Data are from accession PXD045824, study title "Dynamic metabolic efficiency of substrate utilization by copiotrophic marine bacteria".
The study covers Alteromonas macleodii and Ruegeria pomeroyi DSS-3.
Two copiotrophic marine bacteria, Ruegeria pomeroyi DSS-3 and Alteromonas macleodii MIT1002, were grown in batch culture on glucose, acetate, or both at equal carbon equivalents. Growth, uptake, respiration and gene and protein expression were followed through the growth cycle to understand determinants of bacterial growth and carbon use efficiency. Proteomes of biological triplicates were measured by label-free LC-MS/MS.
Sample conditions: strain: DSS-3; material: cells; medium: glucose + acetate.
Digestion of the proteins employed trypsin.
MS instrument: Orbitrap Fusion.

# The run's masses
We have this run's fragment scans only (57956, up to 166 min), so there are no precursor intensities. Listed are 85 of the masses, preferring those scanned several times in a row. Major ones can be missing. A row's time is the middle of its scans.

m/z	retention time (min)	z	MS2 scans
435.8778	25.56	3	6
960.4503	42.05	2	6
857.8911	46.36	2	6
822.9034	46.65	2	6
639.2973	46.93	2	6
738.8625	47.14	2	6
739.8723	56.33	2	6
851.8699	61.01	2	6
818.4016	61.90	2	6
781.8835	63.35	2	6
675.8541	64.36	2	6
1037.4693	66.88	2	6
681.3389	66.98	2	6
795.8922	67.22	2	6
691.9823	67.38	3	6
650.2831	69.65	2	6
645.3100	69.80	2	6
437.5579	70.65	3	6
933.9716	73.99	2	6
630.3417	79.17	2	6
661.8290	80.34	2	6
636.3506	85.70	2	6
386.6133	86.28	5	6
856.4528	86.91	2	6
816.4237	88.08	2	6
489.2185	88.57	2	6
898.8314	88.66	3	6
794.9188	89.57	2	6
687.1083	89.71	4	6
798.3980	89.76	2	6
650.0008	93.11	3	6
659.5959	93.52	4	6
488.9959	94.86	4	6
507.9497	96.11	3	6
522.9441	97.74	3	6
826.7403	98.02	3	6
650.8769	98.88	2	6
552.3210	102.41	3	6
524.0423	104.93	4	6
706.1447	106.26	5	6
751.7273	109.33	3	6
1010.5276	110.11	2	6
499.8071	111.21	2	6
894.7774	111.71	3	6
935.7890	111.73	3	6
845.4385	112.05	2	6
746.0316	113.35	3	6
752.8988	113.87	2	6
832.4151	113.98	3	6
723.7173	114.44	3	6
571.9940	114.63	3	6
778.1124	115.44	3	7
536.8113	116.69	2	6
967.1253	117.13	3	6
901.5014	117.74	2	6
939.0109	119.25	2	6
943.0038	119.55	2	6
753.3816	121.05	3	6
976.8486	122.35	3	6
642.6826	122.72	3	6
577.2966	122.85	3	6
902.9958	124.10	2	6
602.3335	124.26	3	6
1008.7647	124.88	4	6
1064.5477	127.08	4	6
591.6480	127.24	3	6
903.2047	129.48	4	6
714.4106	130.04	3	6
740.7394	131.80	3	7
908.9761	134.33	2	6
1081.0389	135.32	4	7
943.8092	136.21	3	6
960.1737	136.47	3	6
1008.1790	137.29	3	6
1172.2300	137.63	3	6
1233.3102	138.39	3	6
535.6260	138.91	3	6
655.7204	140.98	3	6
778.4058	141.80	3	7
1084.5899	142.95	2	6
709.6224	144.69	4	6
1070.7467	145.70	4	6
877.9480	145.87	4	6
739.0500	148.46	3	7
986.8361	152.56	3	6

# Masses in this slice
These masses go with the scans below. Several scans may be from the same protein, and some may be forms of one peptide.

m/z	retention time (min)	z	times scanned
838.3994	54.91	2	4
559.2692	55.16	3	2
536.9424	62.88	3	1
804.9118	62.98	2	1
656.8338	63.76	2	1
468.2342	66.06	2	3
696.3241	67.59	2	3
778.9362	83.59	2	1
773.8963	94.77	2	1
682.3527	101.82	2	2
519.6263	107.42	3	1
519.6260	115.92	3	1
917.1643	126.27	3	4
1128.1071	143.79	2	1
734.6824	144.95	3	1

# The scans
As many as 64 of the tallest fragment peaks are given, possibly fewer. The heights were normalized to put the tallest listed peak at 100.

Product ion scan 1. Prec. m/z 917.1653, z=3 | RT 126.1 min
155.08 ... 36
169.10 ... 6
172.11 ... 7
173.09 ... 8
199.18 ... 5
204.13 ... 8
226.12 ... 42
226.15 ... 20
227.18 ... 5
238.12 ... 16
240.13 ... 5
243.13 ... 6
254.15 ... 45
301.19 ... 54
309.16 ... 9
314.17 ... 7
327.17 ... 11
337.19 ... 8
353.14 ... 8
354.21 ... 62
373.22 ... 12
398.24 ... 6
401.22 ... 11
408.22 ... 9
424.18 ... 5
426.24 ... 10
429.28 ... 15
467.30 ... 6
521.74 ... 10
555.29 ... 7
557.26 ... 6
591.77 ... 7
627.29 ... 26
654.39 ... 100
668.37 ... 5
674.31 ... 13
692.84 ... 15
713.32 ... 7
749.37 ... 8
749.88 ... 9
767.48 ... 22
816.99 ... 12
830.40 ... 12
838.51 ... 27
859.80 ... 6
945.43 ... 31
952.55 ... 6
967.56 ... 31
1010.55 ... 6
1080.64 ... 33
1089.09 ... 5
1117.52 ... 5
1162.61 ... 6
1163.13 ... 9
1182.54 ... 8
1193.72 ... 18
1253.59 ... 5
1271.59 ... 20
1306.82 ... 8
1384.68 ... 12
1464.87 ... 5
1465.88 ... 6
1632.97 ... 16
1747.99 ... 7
Peptide candidates:
- TAPGVFSADGVDPASALLLEALPQKPGK, 99%
Fragment matches: b2-H2O = 155.08, internal AP = 169.10, b2 = 173.09, internal LL-CO = 199.18, y2 = 204.13, internal PQ = 226.12, internal KP = 226.15, internal LL = 227.18, internal LE = 243.13, internal PGV = 254.15, y3 = 301.19, b4-H2O = 309.16, internal LEA = 314.17, b4 = 327.17, internal PQK = 354.21, a5 = 398.24, internal PGVF = 401.22, b5-H2O = 408.22, b5 = 426.24, y4 = 429.28, internal LPQK = 467.30, b6-H2O = 555.29, y6 = 654.39, y7 = 767.48, y16²⁺ = 816.99, y8 = 838.51, y26³⁺ = 859.80, y19²⁺ = 952.55, y9 = 967.56, y10 = 1080.64, y22²⁺ = 1089.09, b12 = 1117.52, y11 = 1193.72, y12 = 1306.82, y14 = 1464.87, y14 13C = 1465.88, y16 = 1632.97, y17 = 1747.99

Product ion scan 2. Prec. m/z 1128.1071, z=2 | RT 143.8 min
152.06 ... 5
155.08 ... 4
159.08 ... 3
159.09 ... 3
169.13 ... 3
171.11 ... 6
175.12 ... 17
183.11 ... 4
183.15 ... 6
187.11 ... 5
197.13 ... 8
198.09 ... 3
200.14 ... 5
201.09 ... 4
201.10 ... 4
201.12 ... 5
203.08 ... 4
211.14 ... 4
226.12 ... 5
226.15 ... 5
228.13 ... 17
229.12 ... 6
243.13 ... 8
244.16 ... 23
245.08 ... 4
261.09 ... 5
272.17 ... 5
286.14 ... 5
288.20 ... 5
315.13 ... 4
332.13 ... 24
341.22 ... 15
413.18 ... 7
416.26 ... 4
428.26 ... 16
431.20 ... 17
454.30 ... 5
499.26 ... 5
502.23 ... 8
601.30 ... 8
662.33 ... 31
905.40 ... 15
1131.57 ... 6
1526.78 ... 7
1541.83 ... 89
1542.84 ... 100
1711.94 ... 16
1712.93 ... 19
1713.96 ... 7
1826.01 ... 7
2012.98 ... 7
Peptide candidates:
- EMAVIGLPITVLIGADGMEVAR, 90%
Fragment matches: y1 = 175.12, b2 = 261.09, b3 = 332.13, internal AVIG = 341.22, b4-H2O = 413.18, b4 = 431.20, b6 = 601.30, y6 = 662.33, y9 = 905.40, y11 = 1131.57, y15 = 1541.83, y15 13C = 1542.84, y17 = 1711.94, y17 13C = 1712.93

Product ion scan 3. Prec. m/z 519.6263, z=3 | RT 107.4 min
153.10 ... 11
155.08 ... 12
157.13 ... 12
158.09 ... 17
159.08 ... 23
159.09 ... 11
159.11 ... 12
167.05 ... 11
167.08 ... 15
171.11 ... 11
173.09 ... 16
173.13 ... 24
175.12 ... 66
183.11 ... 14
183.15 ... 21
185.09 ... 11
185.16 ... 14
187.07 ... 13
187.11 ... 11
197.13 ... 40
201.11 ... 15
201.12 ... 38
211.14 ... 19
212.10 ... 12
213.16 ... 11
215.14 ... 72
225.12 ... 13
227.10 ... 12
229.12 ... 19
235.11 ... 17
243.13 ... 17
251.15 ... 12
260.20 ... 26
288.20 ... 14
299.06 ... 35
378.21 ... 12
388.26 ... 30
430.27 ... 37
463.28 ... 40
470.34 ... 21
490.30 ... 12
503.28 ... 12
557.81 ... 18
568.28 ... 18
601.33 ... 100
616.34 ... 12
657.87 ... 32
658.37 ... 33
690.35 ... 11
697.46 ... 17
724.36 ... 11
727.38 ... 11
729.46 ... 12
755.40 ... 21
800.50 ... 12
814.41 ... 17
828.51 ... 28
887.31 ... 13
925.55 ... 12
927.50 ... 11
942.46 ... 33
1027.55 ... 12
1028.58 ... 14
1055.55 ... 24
Peptide candidates:
- ELISLRDQVDGAIK, 90%
Fragment matches: a2 = 215.14, b2-H2O = 225.12, b2 = 243.13, y2 = 260.20, y4 = 388.26, y5 = 503.28, y10²⁺ = 557.81, y11²⁺ = 601.33, y12²⁺ = 657.87, y12²⁺ 13C = 658.37

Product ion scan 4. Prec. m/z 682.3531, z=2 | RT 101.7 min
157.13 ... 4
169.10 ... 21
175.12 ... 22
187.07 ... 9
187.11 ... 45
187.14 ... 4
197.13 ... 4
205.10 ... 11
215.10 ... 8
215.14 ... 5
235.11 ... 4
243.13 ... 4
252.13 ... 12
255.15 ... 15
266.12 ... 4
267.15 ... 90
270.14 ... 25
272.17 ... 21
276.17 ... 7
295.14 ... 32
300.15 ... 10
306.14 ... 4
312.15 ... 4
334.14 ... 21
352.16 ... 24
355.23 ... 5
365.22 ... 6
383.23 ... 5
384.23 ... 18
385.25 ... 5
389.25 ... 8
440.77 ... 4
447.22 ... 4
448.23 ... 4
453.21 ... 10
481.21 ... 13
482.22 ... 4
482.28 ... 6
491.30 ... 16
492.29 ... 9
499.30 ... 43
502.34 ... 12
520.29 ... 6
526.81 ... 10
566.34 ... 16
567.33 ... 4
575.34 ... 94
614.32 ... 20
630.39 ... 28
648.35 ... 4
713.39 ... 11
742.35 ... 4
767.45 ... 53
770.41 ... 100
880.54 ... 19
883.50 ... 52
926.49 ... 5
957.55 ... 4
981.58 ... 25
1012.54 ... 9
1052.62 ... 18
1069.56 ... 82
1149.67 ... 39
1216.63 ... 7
Peptide candidates:
- FFGEIGVDNLPR, 99%
Fragment matches: y1 = 175.12, internal GE = 187.07, internal VD-CO = 187.11, internal FG = 205.10, internal VD = 215.10, internal EI-CO = 215.14, internal EI = 243.13, y2-NH3 = 255.15, a2 = 267.15, y2 = 272.17, b2 = 295.14, internal GEI = 300.15, internal FGE = 334.14, b3 = 352.16, y3 = 385.25, internal FGEI = 447.22, a4 = 453.21, b4 = 481.21, y4 = 499.30, y5 = 614.32, y6 = 713.39, y7 = 770.41, y8 = 883.50, y9 = 1012.54, y10 = 1069.56, y11 = 1216.63

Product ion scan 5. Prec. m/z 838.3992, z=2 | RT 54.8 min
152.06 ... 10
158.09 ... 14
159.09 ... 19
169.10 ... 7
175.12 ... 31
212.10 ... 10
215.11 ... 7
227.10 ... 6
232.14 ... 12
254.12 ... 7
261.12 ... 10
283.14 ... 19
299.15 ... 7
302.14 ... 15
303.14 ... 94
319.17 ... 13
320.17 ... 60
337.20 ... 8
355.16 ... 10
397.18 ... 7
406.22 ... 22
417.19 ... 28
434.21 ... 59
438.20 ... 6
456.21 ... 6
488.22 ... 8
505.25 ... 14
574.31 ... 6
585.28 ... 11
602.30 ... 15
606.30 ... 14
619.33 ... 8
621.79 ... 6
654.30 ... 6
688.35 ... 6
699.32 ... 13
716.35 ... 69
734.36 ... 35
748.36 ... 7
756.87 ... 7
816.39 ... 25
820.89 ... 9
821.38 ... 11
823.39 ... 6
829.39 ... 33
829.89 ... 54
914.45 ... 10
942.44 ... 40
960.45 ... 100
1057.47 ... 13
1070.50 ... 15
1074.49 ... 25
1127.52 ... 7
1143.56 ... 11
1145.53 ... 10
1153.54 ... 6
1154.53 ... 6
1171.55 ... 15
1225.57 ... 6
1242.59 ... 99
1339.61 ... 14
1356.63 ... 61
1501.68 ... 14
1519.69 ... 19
Peptide candidates:
- YRNPANPEQTWSGR, 99%
Fragment matches: y1-NH3 = 158.09, imm. W = 159.09, internal PA = 169.10, y1 = 175.12, internal NP = 212.10, y2-NH3 = 215.11, internal PE = 227.10, y2 = 232.14, internal NPA = 283.14, y3-NH3 = 302.14, b2-NH3 = 303.14, y3 = 319.17, b2 = 320.17, internal PEQ = 355.16, internal NPAN = 397.18, a3 = 406.22, b3-NH3 = 417.19, b3 = 434.21, internal PEQT = 456.21, y4-NH3 = 488.22, y4 = 505.25, a5 = 574.31, b5-NH3 = 585.28, b5 = 602.30, y5 = 606.30, y11²⁺ = 621.79, a6 = 688.35, b6-NH3 = 699.32, b6 = 716.35, y6 = 734.36, y13-NH3²⁺ = 748.36, y13²⁺ = 756.87, precursor-H2O²⁺ = 829.39, precursor-NH3²⁺ = 829.89, a8 = 914.45, b8 = 942.44, y8 = 960.45, y9-NH3 = 1057.47, b9 = 1070.50, y9 = 1074.49, y10-H2O = 1127.52, a10 = 1143.56, y10 = 1145.53, b10-H2O = 1153.54, b10-NH3 = 1154.53, b10 = 1171.55, y11 = 1242.59, b11-H2O = 1339.61, y12 = 1356.63, b13 = 1501.68

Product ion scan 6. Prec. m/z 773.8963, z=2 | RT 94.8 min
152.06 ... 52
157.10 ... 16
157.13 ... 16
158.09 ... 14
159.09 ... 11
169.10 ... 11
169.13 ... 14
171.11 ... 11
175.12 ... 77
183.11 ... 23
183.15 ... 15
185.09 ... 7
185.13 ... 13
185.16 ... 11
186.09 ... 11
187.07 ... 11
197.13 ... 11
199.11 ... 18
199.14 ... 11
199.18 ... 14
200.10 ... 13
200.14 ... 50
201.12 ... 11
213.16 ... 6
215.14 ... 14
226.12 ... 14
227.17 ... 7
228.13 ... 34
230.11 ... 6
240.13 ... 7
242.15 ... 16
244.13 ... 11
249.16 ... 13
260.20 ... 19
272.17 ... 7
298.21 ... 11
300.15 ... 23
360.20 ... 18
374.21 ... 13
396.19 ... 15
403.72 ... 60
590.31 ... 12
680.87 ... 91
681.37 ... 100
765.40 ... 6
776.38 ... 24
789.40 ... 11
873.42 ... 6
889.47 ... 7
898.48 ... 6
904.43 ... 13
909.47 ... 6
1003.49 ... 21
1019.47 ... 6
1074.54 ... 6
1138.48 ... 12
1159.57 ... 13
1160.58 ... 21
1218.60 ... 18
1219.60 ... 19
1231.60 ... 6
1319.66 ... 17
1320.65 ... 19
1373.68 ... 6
Peptide candidates:
- NLTGSGQLWMVANR, 99%
Fragment matches: y1-NH3 = 158.09, imm. W = 159.09, y1 = 175.12, a2 = 200.14, b2 = 228.13, y3 = 360.20, y5 = 590.31, y6 = 776.38, y7 = 889.47, y9 = 1074.54, y11 = 1218.60, y11 13C = 1219.60, y12 = 1319.66, y12 13C = 1320.65

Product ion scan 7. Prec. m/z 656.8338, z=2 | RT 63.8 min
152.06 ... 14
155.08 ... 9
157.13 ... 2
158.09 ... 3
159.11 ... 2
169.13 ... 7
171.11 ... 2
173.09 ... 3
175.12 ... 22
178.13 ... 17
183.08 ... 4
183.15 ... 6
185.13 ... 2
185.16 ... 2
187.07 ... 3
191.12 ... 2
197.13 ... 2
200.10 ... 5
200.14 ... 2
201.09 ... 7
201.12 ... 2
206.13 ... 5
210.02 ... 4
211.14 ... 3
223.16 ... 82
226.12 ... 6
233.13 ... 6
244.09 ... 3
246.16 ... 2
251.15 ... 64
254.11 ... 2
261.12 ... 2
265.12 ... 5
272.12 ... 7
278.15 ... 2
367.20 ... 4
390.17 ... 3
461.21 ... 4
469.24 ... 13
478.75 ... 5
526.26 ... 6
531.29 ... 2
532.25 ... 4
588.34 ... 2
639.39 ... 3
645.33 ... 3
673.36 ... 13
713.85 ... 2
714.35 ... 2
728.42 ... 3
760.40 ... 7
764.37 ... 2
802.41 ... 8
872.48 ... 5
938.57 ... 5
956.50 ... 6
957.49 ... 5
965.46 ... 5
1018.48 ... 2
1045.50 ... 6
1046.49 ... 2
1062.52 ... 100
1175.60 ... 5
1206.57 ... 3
Peptide candidates:
- HLPYEAALNER, 99%
Fragment matches: internal AL-CO = 157.13, y1-NH3 = 158.09, internal EA-CO = 173.09, y1 = 175.12, internal EA-H2O = 183.08, internal LP-CO = 183.15, internal AL = 185.13, internal EA = 201.09, internal LP = 211.14, a2 = 223.16, internal PY-CO = 233.13, internal NE = 244.09, b2 = 251.15, internal EAA-H2O = 254.11, internal PY = 261.12, internal EAA = 272.12, internal PYE = 390.17, y4 = 531.29, y6 = 673.36, b7-H2O = 764.37, y7 = 802.41, y8 = 965.46, y9-NH3 = 1045.50, y9 = 1062.52, y10 = 1175.60

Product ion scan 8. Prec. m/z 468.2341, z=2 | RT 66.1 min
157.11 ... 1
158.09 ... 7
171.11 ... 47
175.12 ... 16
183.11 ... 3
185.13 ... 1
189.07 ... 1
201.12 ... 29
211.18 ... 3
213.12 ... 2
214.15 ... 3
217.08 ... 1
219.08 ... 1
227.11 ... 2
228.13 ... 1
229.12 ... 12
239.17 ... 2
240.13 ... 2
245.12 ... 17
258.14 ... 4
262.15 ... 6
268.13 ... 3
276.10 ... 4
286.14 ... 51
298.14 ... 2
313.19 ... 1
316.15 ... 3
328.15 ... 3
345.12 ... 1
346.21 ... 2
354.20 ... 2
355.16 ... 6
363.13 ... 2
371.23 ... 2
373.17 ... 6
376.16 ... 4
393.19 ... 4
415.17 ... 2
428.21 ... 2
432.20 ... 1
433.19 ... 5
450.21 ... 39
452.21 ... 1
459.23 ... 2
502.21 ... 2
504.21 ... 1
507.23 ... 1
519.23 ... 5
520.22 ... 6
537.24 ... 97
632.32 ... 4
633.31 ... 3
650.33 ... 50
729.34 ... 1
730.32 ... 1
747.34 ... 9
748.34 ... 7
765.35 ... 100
Peptide candidates:
- GIDLSGMSR, 99%
Fragment matches: y1-H2O = 157.11, y1-NH3 = 158.09, b2 = 171.11, y1 = 175.12, internal LS-H2O = 183.11, internal GM = 189.07, internal LS = 201.12, internal MS = 219.08, internal ID = 229.12, y2-NH3 = 245.12, a3 = 258.14, y2 = 262.15, b3-H2O = 268.13, internal SGM = 276.10, b3 = 286.14, internal DLS-H2O = 298.14, internal DLS = 316.15, internal SGMS = 363.13, internal DLSG = 373.17, y3-NH3 = 376.16, y3 = 393.19, y4-H2O = 432.20, y4-NH3 = 433.19, y4 = 450.21, precursor-H2O²⁺ = 459.23, y5-H2O = 519.23, y5-NH3 = 520.22, y5 = 537.24, y6-H2O = 632.32, y6 = 650.33, y7-H2O = 747.34, y7 = 765.35

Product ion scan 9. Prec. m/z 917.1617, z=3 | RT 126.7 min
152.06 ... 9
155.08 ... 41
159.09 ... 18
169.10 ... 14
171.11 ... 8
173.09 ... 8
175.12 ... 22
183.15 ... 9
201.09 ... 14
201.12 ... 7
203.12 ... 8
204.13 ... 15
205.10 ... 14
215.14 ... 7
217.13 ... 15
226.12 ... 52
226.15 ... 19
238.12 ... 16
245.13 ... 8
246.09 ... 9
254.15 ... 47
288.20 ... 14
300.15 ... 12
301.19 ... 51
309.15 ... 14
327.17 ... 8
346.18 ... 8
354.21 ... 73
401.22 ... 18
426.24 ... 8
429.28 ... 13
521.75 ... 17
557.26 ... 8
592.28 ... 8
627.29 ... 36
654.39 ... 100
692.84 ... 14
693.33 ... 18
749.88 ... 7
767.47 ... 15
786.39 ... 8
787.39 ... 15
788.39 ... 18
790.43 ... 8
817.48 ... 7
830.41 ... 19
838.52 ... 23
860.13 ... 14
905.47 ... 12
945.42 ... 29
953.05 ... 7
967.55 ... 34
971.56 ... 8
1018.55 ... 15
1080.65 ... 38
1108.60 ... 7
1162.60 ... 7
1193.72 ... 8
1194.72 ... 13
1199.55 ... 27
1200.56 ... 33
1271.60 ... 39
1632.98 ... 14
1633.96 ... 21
Same precursor as scan 1. The peaks in common include scan 1's y4, y6, y7, y8, y9, y10, y11 and y16.
Peptide candidates:
- TAPGVFSADGVDPASALLLEALPQKPGK, 90%
Fragment matches: b2-H2O = 155.08, b2 = 173.09, y2 = 204.13, internal APG = 226.12, internal PGV = 254.15, y3 = 301.19, b4-H2O = 309.15, b4 = 327.17, internal PQK = 354.21, internal PGVF = 401.22, b5 = 426.24, y4 = 429.28, y6 = 654.39, y7 = 767.47, y8 = 838.52, y9 = 967.55, y10 = 1080.65, y11 = 1193.72, y16 = 1632.98

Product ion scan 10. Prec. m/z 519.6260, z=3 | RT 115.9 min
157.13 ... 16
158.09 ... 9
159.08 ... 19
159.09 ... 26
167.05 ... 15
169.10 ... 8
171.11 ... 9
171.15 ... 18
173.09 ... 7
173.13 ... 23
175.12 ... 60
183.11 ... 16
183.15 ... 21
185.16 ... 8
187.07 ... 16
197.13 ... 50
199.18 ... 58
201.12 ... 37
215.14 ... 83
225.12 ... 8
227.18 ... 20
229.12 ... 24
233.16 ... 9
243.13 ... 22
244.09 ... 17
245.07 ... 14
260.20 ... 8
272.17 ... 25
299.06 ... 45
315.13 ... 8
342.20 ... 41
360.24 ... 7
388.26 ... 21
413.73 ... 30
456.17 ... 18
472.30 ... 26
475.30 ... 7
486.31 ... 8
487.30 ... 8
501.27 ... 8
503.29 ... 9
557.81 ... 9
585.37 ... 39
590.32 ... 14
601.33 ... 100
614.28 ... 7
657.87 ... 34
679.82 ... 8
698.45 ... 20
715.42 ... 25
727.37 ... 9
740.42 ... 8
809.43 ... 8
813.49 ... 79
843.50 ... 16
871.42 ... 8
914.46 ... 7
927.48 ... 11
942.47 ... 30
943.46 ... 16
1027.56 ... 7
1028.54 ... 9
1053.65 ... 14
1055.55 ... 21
The same precursor as scan 3, but 8 min later. Recurring here: that scan's b2, y2, y4, y5, y10²⁺, y11²⁺ and y12²⁺.
Peptide candidates:
- ELISLRDQVDGAIK, 99%
Fragment matches: a2 = 215.14, b2-H2O = 225.12, b2 = 243.13, internal DGA = 244.09, y2 = 260.20, y4 = 388.26, y9²⁺ = 501.27, y5 = 503.29, y10²⁺ = 557.81, y11²⁺ = 601.33, y12²⁺ = 657.87

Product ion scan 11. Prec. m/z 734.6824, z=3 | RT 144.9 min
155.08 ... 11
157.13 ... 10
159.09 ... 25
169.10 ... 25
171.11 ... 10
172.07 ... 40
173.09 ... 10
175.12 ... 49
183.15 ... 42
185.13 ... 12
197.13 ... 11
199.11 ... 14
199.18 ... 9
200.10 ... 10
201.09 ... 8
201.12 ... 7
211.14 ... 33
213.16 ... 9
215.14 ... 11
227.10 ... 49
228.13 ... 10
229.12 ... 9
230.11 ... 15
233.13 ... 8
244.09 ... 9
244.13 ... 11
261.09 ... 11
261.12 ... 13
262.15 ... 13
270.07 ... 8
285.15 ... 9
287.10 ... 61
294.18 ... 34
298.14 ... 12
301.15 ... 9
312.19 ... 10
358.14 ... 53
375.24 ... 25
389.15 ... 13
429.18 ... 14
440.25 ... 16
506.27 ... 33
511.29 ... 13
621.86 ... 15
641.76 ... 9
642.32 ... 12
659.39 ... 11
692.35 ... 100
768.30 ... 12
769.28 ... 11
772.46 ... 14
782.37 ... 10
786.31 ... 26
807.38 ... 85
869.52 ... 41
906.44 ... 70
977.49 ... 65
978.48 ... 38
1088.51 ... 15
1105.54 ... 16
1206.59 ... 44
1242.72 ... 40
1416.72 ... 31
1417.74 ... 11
Peptide candidates:
- NGDAPEMAPLTQAVDWMLSR, 99%
Fragment matches: imm. W = 159.09, internal AP = 169.10, internal AV = 171.11, b2 = 172.07, y1 = 175.12, internal PL-CO = 183.15, internal LT-H2O = 197.13, internal PE-CO = 199.11, internal QA = 200.10, internal LS = 201.12, internal PL = 211.14, internal LT = 215.14, internal PE = 227.10, internal TQ = 230.11, internal GDA = 244.09, internal EM = 261.09, y2 = 262.15, b3-NH3 = 270.07, b3 = 287.10, internal PLT-H2O = 294.18, internal APE = 298.14, internal TQA = 301.15, internal PLT = 312.19, b4 = 358.14, y3 = 375.24, internal APEM = 429.18, internal PLTQ = 440.25, y4 = 506.27, internal PLTQA = 511.29, y5 = 692.35, b8-H2O = 768.30, b8-NH3 = 769.28, b8 = 786.31, y6 = 807.38, y7 = 906.44, y8 = 977.49, y9-NH3 = 1088.51, y9 = 1105.54, y10 = 1206.59, y12 = 1416.72

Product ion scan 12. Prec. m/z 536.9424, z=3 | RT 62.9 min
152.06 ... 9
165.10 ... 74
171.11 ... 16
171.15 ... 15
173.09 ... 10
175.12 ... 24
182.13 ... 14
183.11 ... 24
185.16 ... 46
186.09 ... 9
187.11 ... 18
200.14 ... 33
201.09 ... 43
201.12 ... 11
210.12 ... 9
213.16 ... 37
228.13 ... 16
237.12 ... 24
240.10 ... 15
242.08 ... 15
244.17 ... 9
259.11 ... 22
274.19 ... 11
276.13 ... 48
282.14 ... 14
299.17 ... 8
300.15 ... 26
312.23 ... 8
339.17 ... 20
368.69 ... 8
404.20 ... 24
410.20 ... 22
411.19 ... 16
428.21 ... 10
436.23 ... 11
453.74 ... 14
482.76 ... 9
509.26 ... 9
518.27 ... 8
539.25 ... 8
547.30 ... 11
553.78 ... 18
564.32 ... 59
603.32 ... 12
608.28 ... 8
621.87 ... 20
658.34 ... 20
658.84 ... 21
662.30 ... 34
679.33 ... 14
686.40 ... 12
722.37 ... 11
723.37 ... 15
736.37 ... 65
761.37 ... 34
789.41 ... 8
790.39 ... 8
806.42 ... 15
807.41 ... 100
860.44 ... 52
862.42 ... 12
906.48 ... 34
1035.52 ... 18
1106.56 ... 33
Peptide candidates:
- FQQVAEVAGDNRFK, 99%
Fragment matches: internal VAG = 228.13, b2-NH3 = 259.11, b2 = 276.13, internal VAE-H2O = 282.14, internal QVA = 299.17, internal VAE = 300.15, y6²⁺ = 368.69, internal QVAE = 428.21, y8²⁺ = 453.74, y9-H2O²⁺ = 509.26, y9²⁺ = 518.27, y4-NH3 = 547.30, y10²⁺ = 553.78, y4 = 564.32, y11²⁺ = 603.32, y12-H2O²⁺ = 658.34, y12-NH3²⁺ = 658.84, y13-H2O²⁺ = 722.37, y6 = 736.37, y7-H2O = 789.41, y7-NH3 = 790.39, y7 = 807.41, y8 = 906.48, y9 = 1035.52, y10 = 1106.56

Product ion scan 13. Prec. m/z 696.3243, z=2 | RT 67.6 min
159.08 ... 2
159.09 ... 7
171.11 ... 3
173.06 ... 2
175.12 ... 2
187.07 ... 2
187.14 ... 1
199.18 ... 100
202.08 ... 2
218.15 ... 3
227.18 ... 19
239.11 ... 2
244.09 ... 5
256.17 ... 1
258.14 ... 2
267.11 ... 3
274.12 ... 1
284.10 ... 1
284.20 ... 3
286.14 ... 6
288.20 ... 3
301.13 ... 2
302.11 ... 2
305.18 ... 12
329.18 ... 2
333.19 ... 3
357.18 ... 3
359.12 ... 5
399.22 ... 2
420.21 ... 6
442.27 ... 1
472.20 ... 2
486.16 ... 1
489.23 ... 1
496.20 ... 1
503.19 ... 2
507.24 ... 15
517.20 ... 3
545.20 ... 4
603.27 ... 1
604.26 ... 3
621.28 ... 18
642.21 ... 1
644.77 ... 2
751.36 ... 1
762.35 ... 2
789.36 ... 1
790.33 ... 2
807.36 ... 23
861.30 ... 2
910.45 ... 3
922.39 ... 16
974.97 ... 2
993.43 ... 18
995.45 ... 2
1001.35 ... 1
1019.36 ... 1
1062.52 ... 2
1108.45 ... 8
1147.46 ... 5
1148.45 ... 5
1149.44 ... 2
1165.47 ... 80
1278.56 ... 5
Peptide candidates:
- LIGDADWNSDSAK, 99%
Fragment matches: internal SA = 159.08, imm. W = 159.09, internal IG = 171.11, internal GD = 173.06, internal DA = 187.07, a2 = 199.18, internal NS = 202.08, y2 = 218.15, b2 = 227.18, internal GDA = 244.09, internal DW-CO = 274.12, b3 = 284.20, internal IGD = 286.14, internal WN = 301.13, internal DW = 302.11, y3 = 305.18, internal IGDA = 357.18, internal GDAD = 359.12, b4 = 399.22, y4 = 420.21, y5-H2O = 489.23, internal DWNS = 503.19, y5 = 507.24, y6-H2O = 603.27, y6-NH3 = 604.26, y6 = 621.28, y7-H2O = 789.36, y7-NH3 = 790.33, y7 = 807.36, y8 = 922.39, y9 = 993.43, y10 = 1108.45, y11-H2O = 1147.46, y11-NH3 = 1148.45, y11 = 1165.47, y12 = 1278.56

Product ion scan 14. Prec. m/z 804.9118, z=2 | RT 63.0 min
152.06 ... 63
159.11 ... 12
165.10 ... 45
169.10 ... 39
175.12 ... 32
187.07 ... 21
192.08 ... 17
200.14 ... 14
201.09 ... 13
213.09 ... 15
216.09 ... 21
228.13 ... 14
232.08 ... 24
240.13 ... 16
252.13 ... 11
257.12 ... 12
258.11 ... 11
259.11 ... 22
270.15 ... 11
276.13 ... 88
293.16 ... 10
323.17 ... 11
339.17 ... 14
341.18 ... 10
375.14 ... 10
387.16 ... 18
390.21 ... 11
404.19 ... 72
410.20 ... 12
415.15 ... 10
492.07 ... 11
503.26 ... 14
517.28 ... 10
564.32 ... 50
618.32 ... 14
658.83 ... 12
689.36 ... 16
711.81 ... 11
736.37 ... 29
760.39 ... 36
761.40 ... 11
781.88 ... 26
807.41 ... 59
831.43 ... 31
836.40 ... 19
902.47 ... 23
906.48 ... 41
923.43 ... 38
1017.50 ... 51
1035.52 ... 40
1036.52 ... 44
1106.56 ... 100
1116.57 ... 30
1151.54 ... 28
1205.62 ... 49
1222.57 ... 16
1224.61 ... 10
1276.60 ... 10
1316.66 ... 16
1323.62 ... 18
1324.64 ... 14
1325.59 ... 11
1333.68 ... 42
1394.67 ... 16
Same neutral mass as scan 12, in a different charge state and at about the same time. Shared peaks include scan 12's b2, y4, y6, y7, y8, y9 and y10.
Peptide candidates:
- FQQVAEVAGDNRFK, 99%
Fragment matches: internal QV-CO = 200.14, internal AE = 201.09, internal QV = 228.13, internal QQ = 257.12, b2-NH3 = 259.11, b2 = 276.13, b3-NH3 = 387.16, b3 = 404.19, b4 = 503.26, y4 = 564.32, y12-NH3²⁺ = 658.83, y6 = 736.37, y7 = 807.41, y8 = 906.48, y9 = 1035.52, y9 13C = 1036.52, y10 = 1106.56, y11 = 1205.62, y12-NH3 = 1316.66, y12 = 1333.68

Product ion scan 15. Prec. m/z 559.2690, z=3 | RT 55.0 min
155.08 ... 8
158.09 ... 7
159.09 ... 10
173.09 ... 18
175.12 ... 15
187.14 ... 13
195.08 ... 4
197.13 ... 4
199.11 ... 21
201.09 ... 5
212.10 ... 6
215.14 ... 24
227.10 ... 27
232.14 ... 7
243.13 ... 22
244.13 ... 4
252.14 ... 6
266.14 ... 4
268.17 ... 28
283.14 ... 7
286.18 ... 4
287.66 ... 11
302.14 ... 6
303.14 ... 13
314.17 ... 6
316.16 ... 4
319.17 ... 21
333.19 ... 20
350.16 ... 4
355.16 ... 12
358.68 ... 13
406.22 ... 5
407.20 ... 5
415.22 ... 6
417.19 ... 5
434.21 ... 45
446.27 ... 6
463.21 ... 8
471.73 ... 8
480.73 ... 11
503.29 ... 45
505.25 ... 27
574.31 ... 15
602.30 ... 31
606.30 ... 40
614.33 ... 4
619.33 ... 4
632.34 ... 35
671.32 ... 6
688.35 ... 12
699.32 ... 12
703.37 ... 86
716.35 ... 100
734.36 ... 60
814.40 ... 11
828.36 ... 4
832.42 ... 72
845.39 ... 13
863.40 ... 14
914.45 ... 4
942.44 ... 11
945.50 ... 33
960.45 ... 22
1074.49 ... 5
Same neutral mass as scan 5, at another charge and at about the same time. The peaks in common include scan 5's y1, y2, y3, y4, y5, y6, y8 and y9.
Peptide candidates:
- YRNPANPEQTWSGR, 99%
Fragment matches: y1-NH3 = 158.09, imm. W = 159.09, y1 = 175.12, internal PE-CO = 199.11, internal NP = 212.10, internal PE = 227.10, y2 = 232.14, b4²⁺ = 266.14, internal NPA = 283.14, y3-NH3 = 302.14, b2-NH3 = 303.14, y3 = 319.17, b6-NH3²⁺ = 350.16, internal PEQ = 355.16, b6²⁺ = 358.68, a3 = 406.22, b7²⁺ = 407.20, b3-NH3 = 417.19, b3 = 434.21, b8-NH3²⁺ = 463.21, b8²⁺ = 471.73, y8²⁺ = 480.73, y4 = 505.25, a5 = 574.31, b5 = 602.30, y5 = 606.30, a6 = 688.35, b6-NH3 = 699.32, b6 = 716.35, y6 = 734.36, y7-H2O = 845.39, y7 = 863.40, a8 = 914.45, b8 = 942.44, y8 = 960.45, y9 = 1074.49

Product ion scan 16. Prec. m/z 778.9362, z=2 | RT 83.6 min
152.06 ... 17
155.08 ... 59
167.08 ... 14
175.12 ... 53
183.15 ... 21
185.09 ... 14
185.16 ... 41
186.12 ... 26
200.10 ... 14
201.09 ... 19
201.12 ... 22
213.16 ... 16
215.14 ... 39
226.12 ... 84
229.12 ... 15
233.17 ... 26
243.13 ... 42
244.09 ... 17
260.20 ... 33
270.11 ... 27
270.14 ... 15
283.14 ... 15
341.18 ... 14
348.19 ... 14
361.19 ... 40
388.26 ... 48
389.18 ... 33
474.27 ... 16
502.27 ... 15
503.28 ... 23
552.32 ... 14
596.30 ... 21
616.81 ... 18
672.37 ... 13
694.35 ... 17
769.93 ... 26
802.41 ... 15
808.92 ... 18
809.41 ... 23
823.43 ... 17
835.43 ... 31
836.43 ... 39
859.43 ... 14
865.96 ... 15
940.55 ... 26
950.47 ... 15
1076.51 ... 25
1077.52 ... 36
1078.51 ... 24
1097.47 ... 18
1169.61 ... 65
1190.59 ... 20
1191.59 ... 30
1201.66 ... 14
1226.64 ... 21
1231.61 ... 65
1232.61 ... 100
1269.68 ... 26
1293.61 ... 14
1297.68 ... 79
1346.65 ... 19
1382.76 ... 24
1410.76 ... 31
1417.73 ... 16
The same neutral mass as scan 3, in a different charge state, but 24 min earlier. Recurring here: scan 3's b2, y2, y4 and y5.
Peptide candidates:
- ELISLRDQVDGAIK, 99%
Fragment matches: a2 = 215.14, b2 = 243.13, internal DGA = 244.09, y2 = 260.20, y4 = 388.26, y5 = 503.28, precursor-H2O²⁺ = 769.93, b10 = 1169.61, y11 = 1201.66, b11 = 1226.64, a12 = 1269.68, b12 = 1297.68, a13 = 1382.76, b13 = 1410.76

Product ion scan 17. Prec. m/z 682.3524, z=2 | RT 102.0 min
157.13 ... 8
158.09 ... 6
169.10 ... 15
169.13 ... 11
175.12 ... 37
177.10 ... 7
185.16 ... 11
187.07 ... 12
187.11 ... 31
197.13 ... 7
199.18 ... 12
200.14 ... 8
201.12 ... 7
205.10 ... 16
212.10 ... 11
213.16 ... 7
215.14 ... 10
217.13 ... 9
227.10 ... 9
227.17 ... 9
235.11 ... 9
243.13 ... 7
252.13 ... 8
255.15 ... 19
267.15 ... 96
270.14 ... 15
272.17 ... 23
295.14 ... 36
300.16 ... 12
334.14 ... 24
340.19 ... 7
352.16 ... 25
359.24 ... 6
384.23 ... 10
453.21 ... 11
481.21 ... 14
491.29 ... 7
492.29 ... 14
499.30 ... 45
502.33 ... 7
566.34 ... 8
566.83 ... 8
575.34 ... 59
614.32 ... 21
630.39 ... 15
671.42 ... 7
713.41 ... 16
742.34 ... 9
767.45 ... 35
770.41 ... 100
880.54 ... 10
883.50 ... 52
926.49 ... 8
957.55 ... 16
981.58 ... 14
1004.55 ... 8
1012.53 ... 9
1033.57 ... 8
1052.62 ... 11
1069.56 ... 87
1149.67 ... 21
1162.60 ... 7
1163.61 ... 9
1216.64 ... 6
Same precursor as scan 4 and at about the same time. Shared peaks include that scan's y2, y4, y5, y7, y8, y9, y10 and y11.
Peptide candidates:
- FFGEIGVDNLPR, 99%
Fragment matches: y1-NH3 = 158.09, y1 = 175.12, internal FG-CO = 177.10, internal GE = 187.07, internal FG = 205.10, internal EI-CO = 215.14, internal EI = 243.13, y2-NH3 = 255.15, a2 = 267.15, y2 = 272.17, b2 = 295.14, internal GEI = 300.16, internal FGE = 334.14, b3 = 352.16, a4 = 453.21, b4 = 481.21, y4 = 499.30, y5 = 614.32, y7 = 770.41, y8 = 883.50, y9 = 1012.53, y10 = 1069.56, y11 = 1216.64

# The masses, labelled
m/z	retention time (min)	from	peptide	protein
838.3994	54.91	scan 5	YRNPANPEQTWSGR	DNA-binding protein, H-NS family (Q5LXF9)
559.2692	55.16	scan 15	YRNPANPEQTWSGR	DNA-binding protein, H-NS family (Q5LXF9)
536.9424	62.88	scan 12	FQQVAEVAGDNRFK	Methyltransferase, putative (Q5LMA8)
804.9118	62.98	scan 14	FQQVAEVAGDNRFK	Methyltransferase, putative (Q5LMA8)
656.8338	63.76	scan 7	HLPYEAALNER	Methyltransferase, putative (Q5LMA8)
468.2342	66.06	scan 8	GIDLSGMSR	DNA-binding protein, H-NS family (Q5LXF9)
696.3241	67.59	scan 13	LIGDADWNSDSAK	Thiol:disulfide interchange protein, putative (Q5LXC1)
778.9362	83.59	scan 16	ELISLRDQVDGAIK	DNA-binding protein, H-NS family (Q5LXF9)
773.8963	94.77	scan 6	NLTGSGQLWMVANR	Methyltransferase, putative (Q5LMA8)
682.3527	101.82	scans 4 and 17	FFGEIGVDNLPR	Thiol:disulfide interchange protein, putative (Q5LXC1)
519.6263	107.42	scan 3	ELISLRDQVDGAIK	DNA-binding protein, H-NS family (Q5LXF9)
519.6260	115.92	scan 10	ELISLRDQVDGAIK	DNA-binding protein, H-NS family (Q5LXF9)
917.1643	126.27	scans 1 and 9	TAPGVFSADGVDPASALLLEALPQKPGK	Methyltransferase, putative (Q5LMA8)
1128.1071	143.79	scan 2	EMAVIGLPITVLIGADGMEVAR	Thiol:disulfide interchange protein, putative (Q5LXC1)
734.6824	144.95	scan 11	NGDAPEMAPLTQAVDWMLSR	DNA-binding protein, putative (Q5LRB3)

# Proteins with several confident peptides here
- Scans 1, 6, 7, 9, 12 and 14: 4 peptides of Methyltransferase, putative (SPO3655, Q5LMA8). These scans cover residues 154-181 and 274-312 of its 321 residues.
- Scans 2, 4, 13 and 17: 3 peptides of Thiol:disulfide interchange protein, putative (SPO0331, Q5LXC1). These scans cover residues 123-134 and 145-179 of its 187 residues.
- Scans 3, 5, 8, 10, 15 and 16: 3 peptides of DNA-binding protein, H-NS family (SPO0367, Q5LXF9). These scans cover residues 2-10, 12-25 and 70-83 of its 105 residues.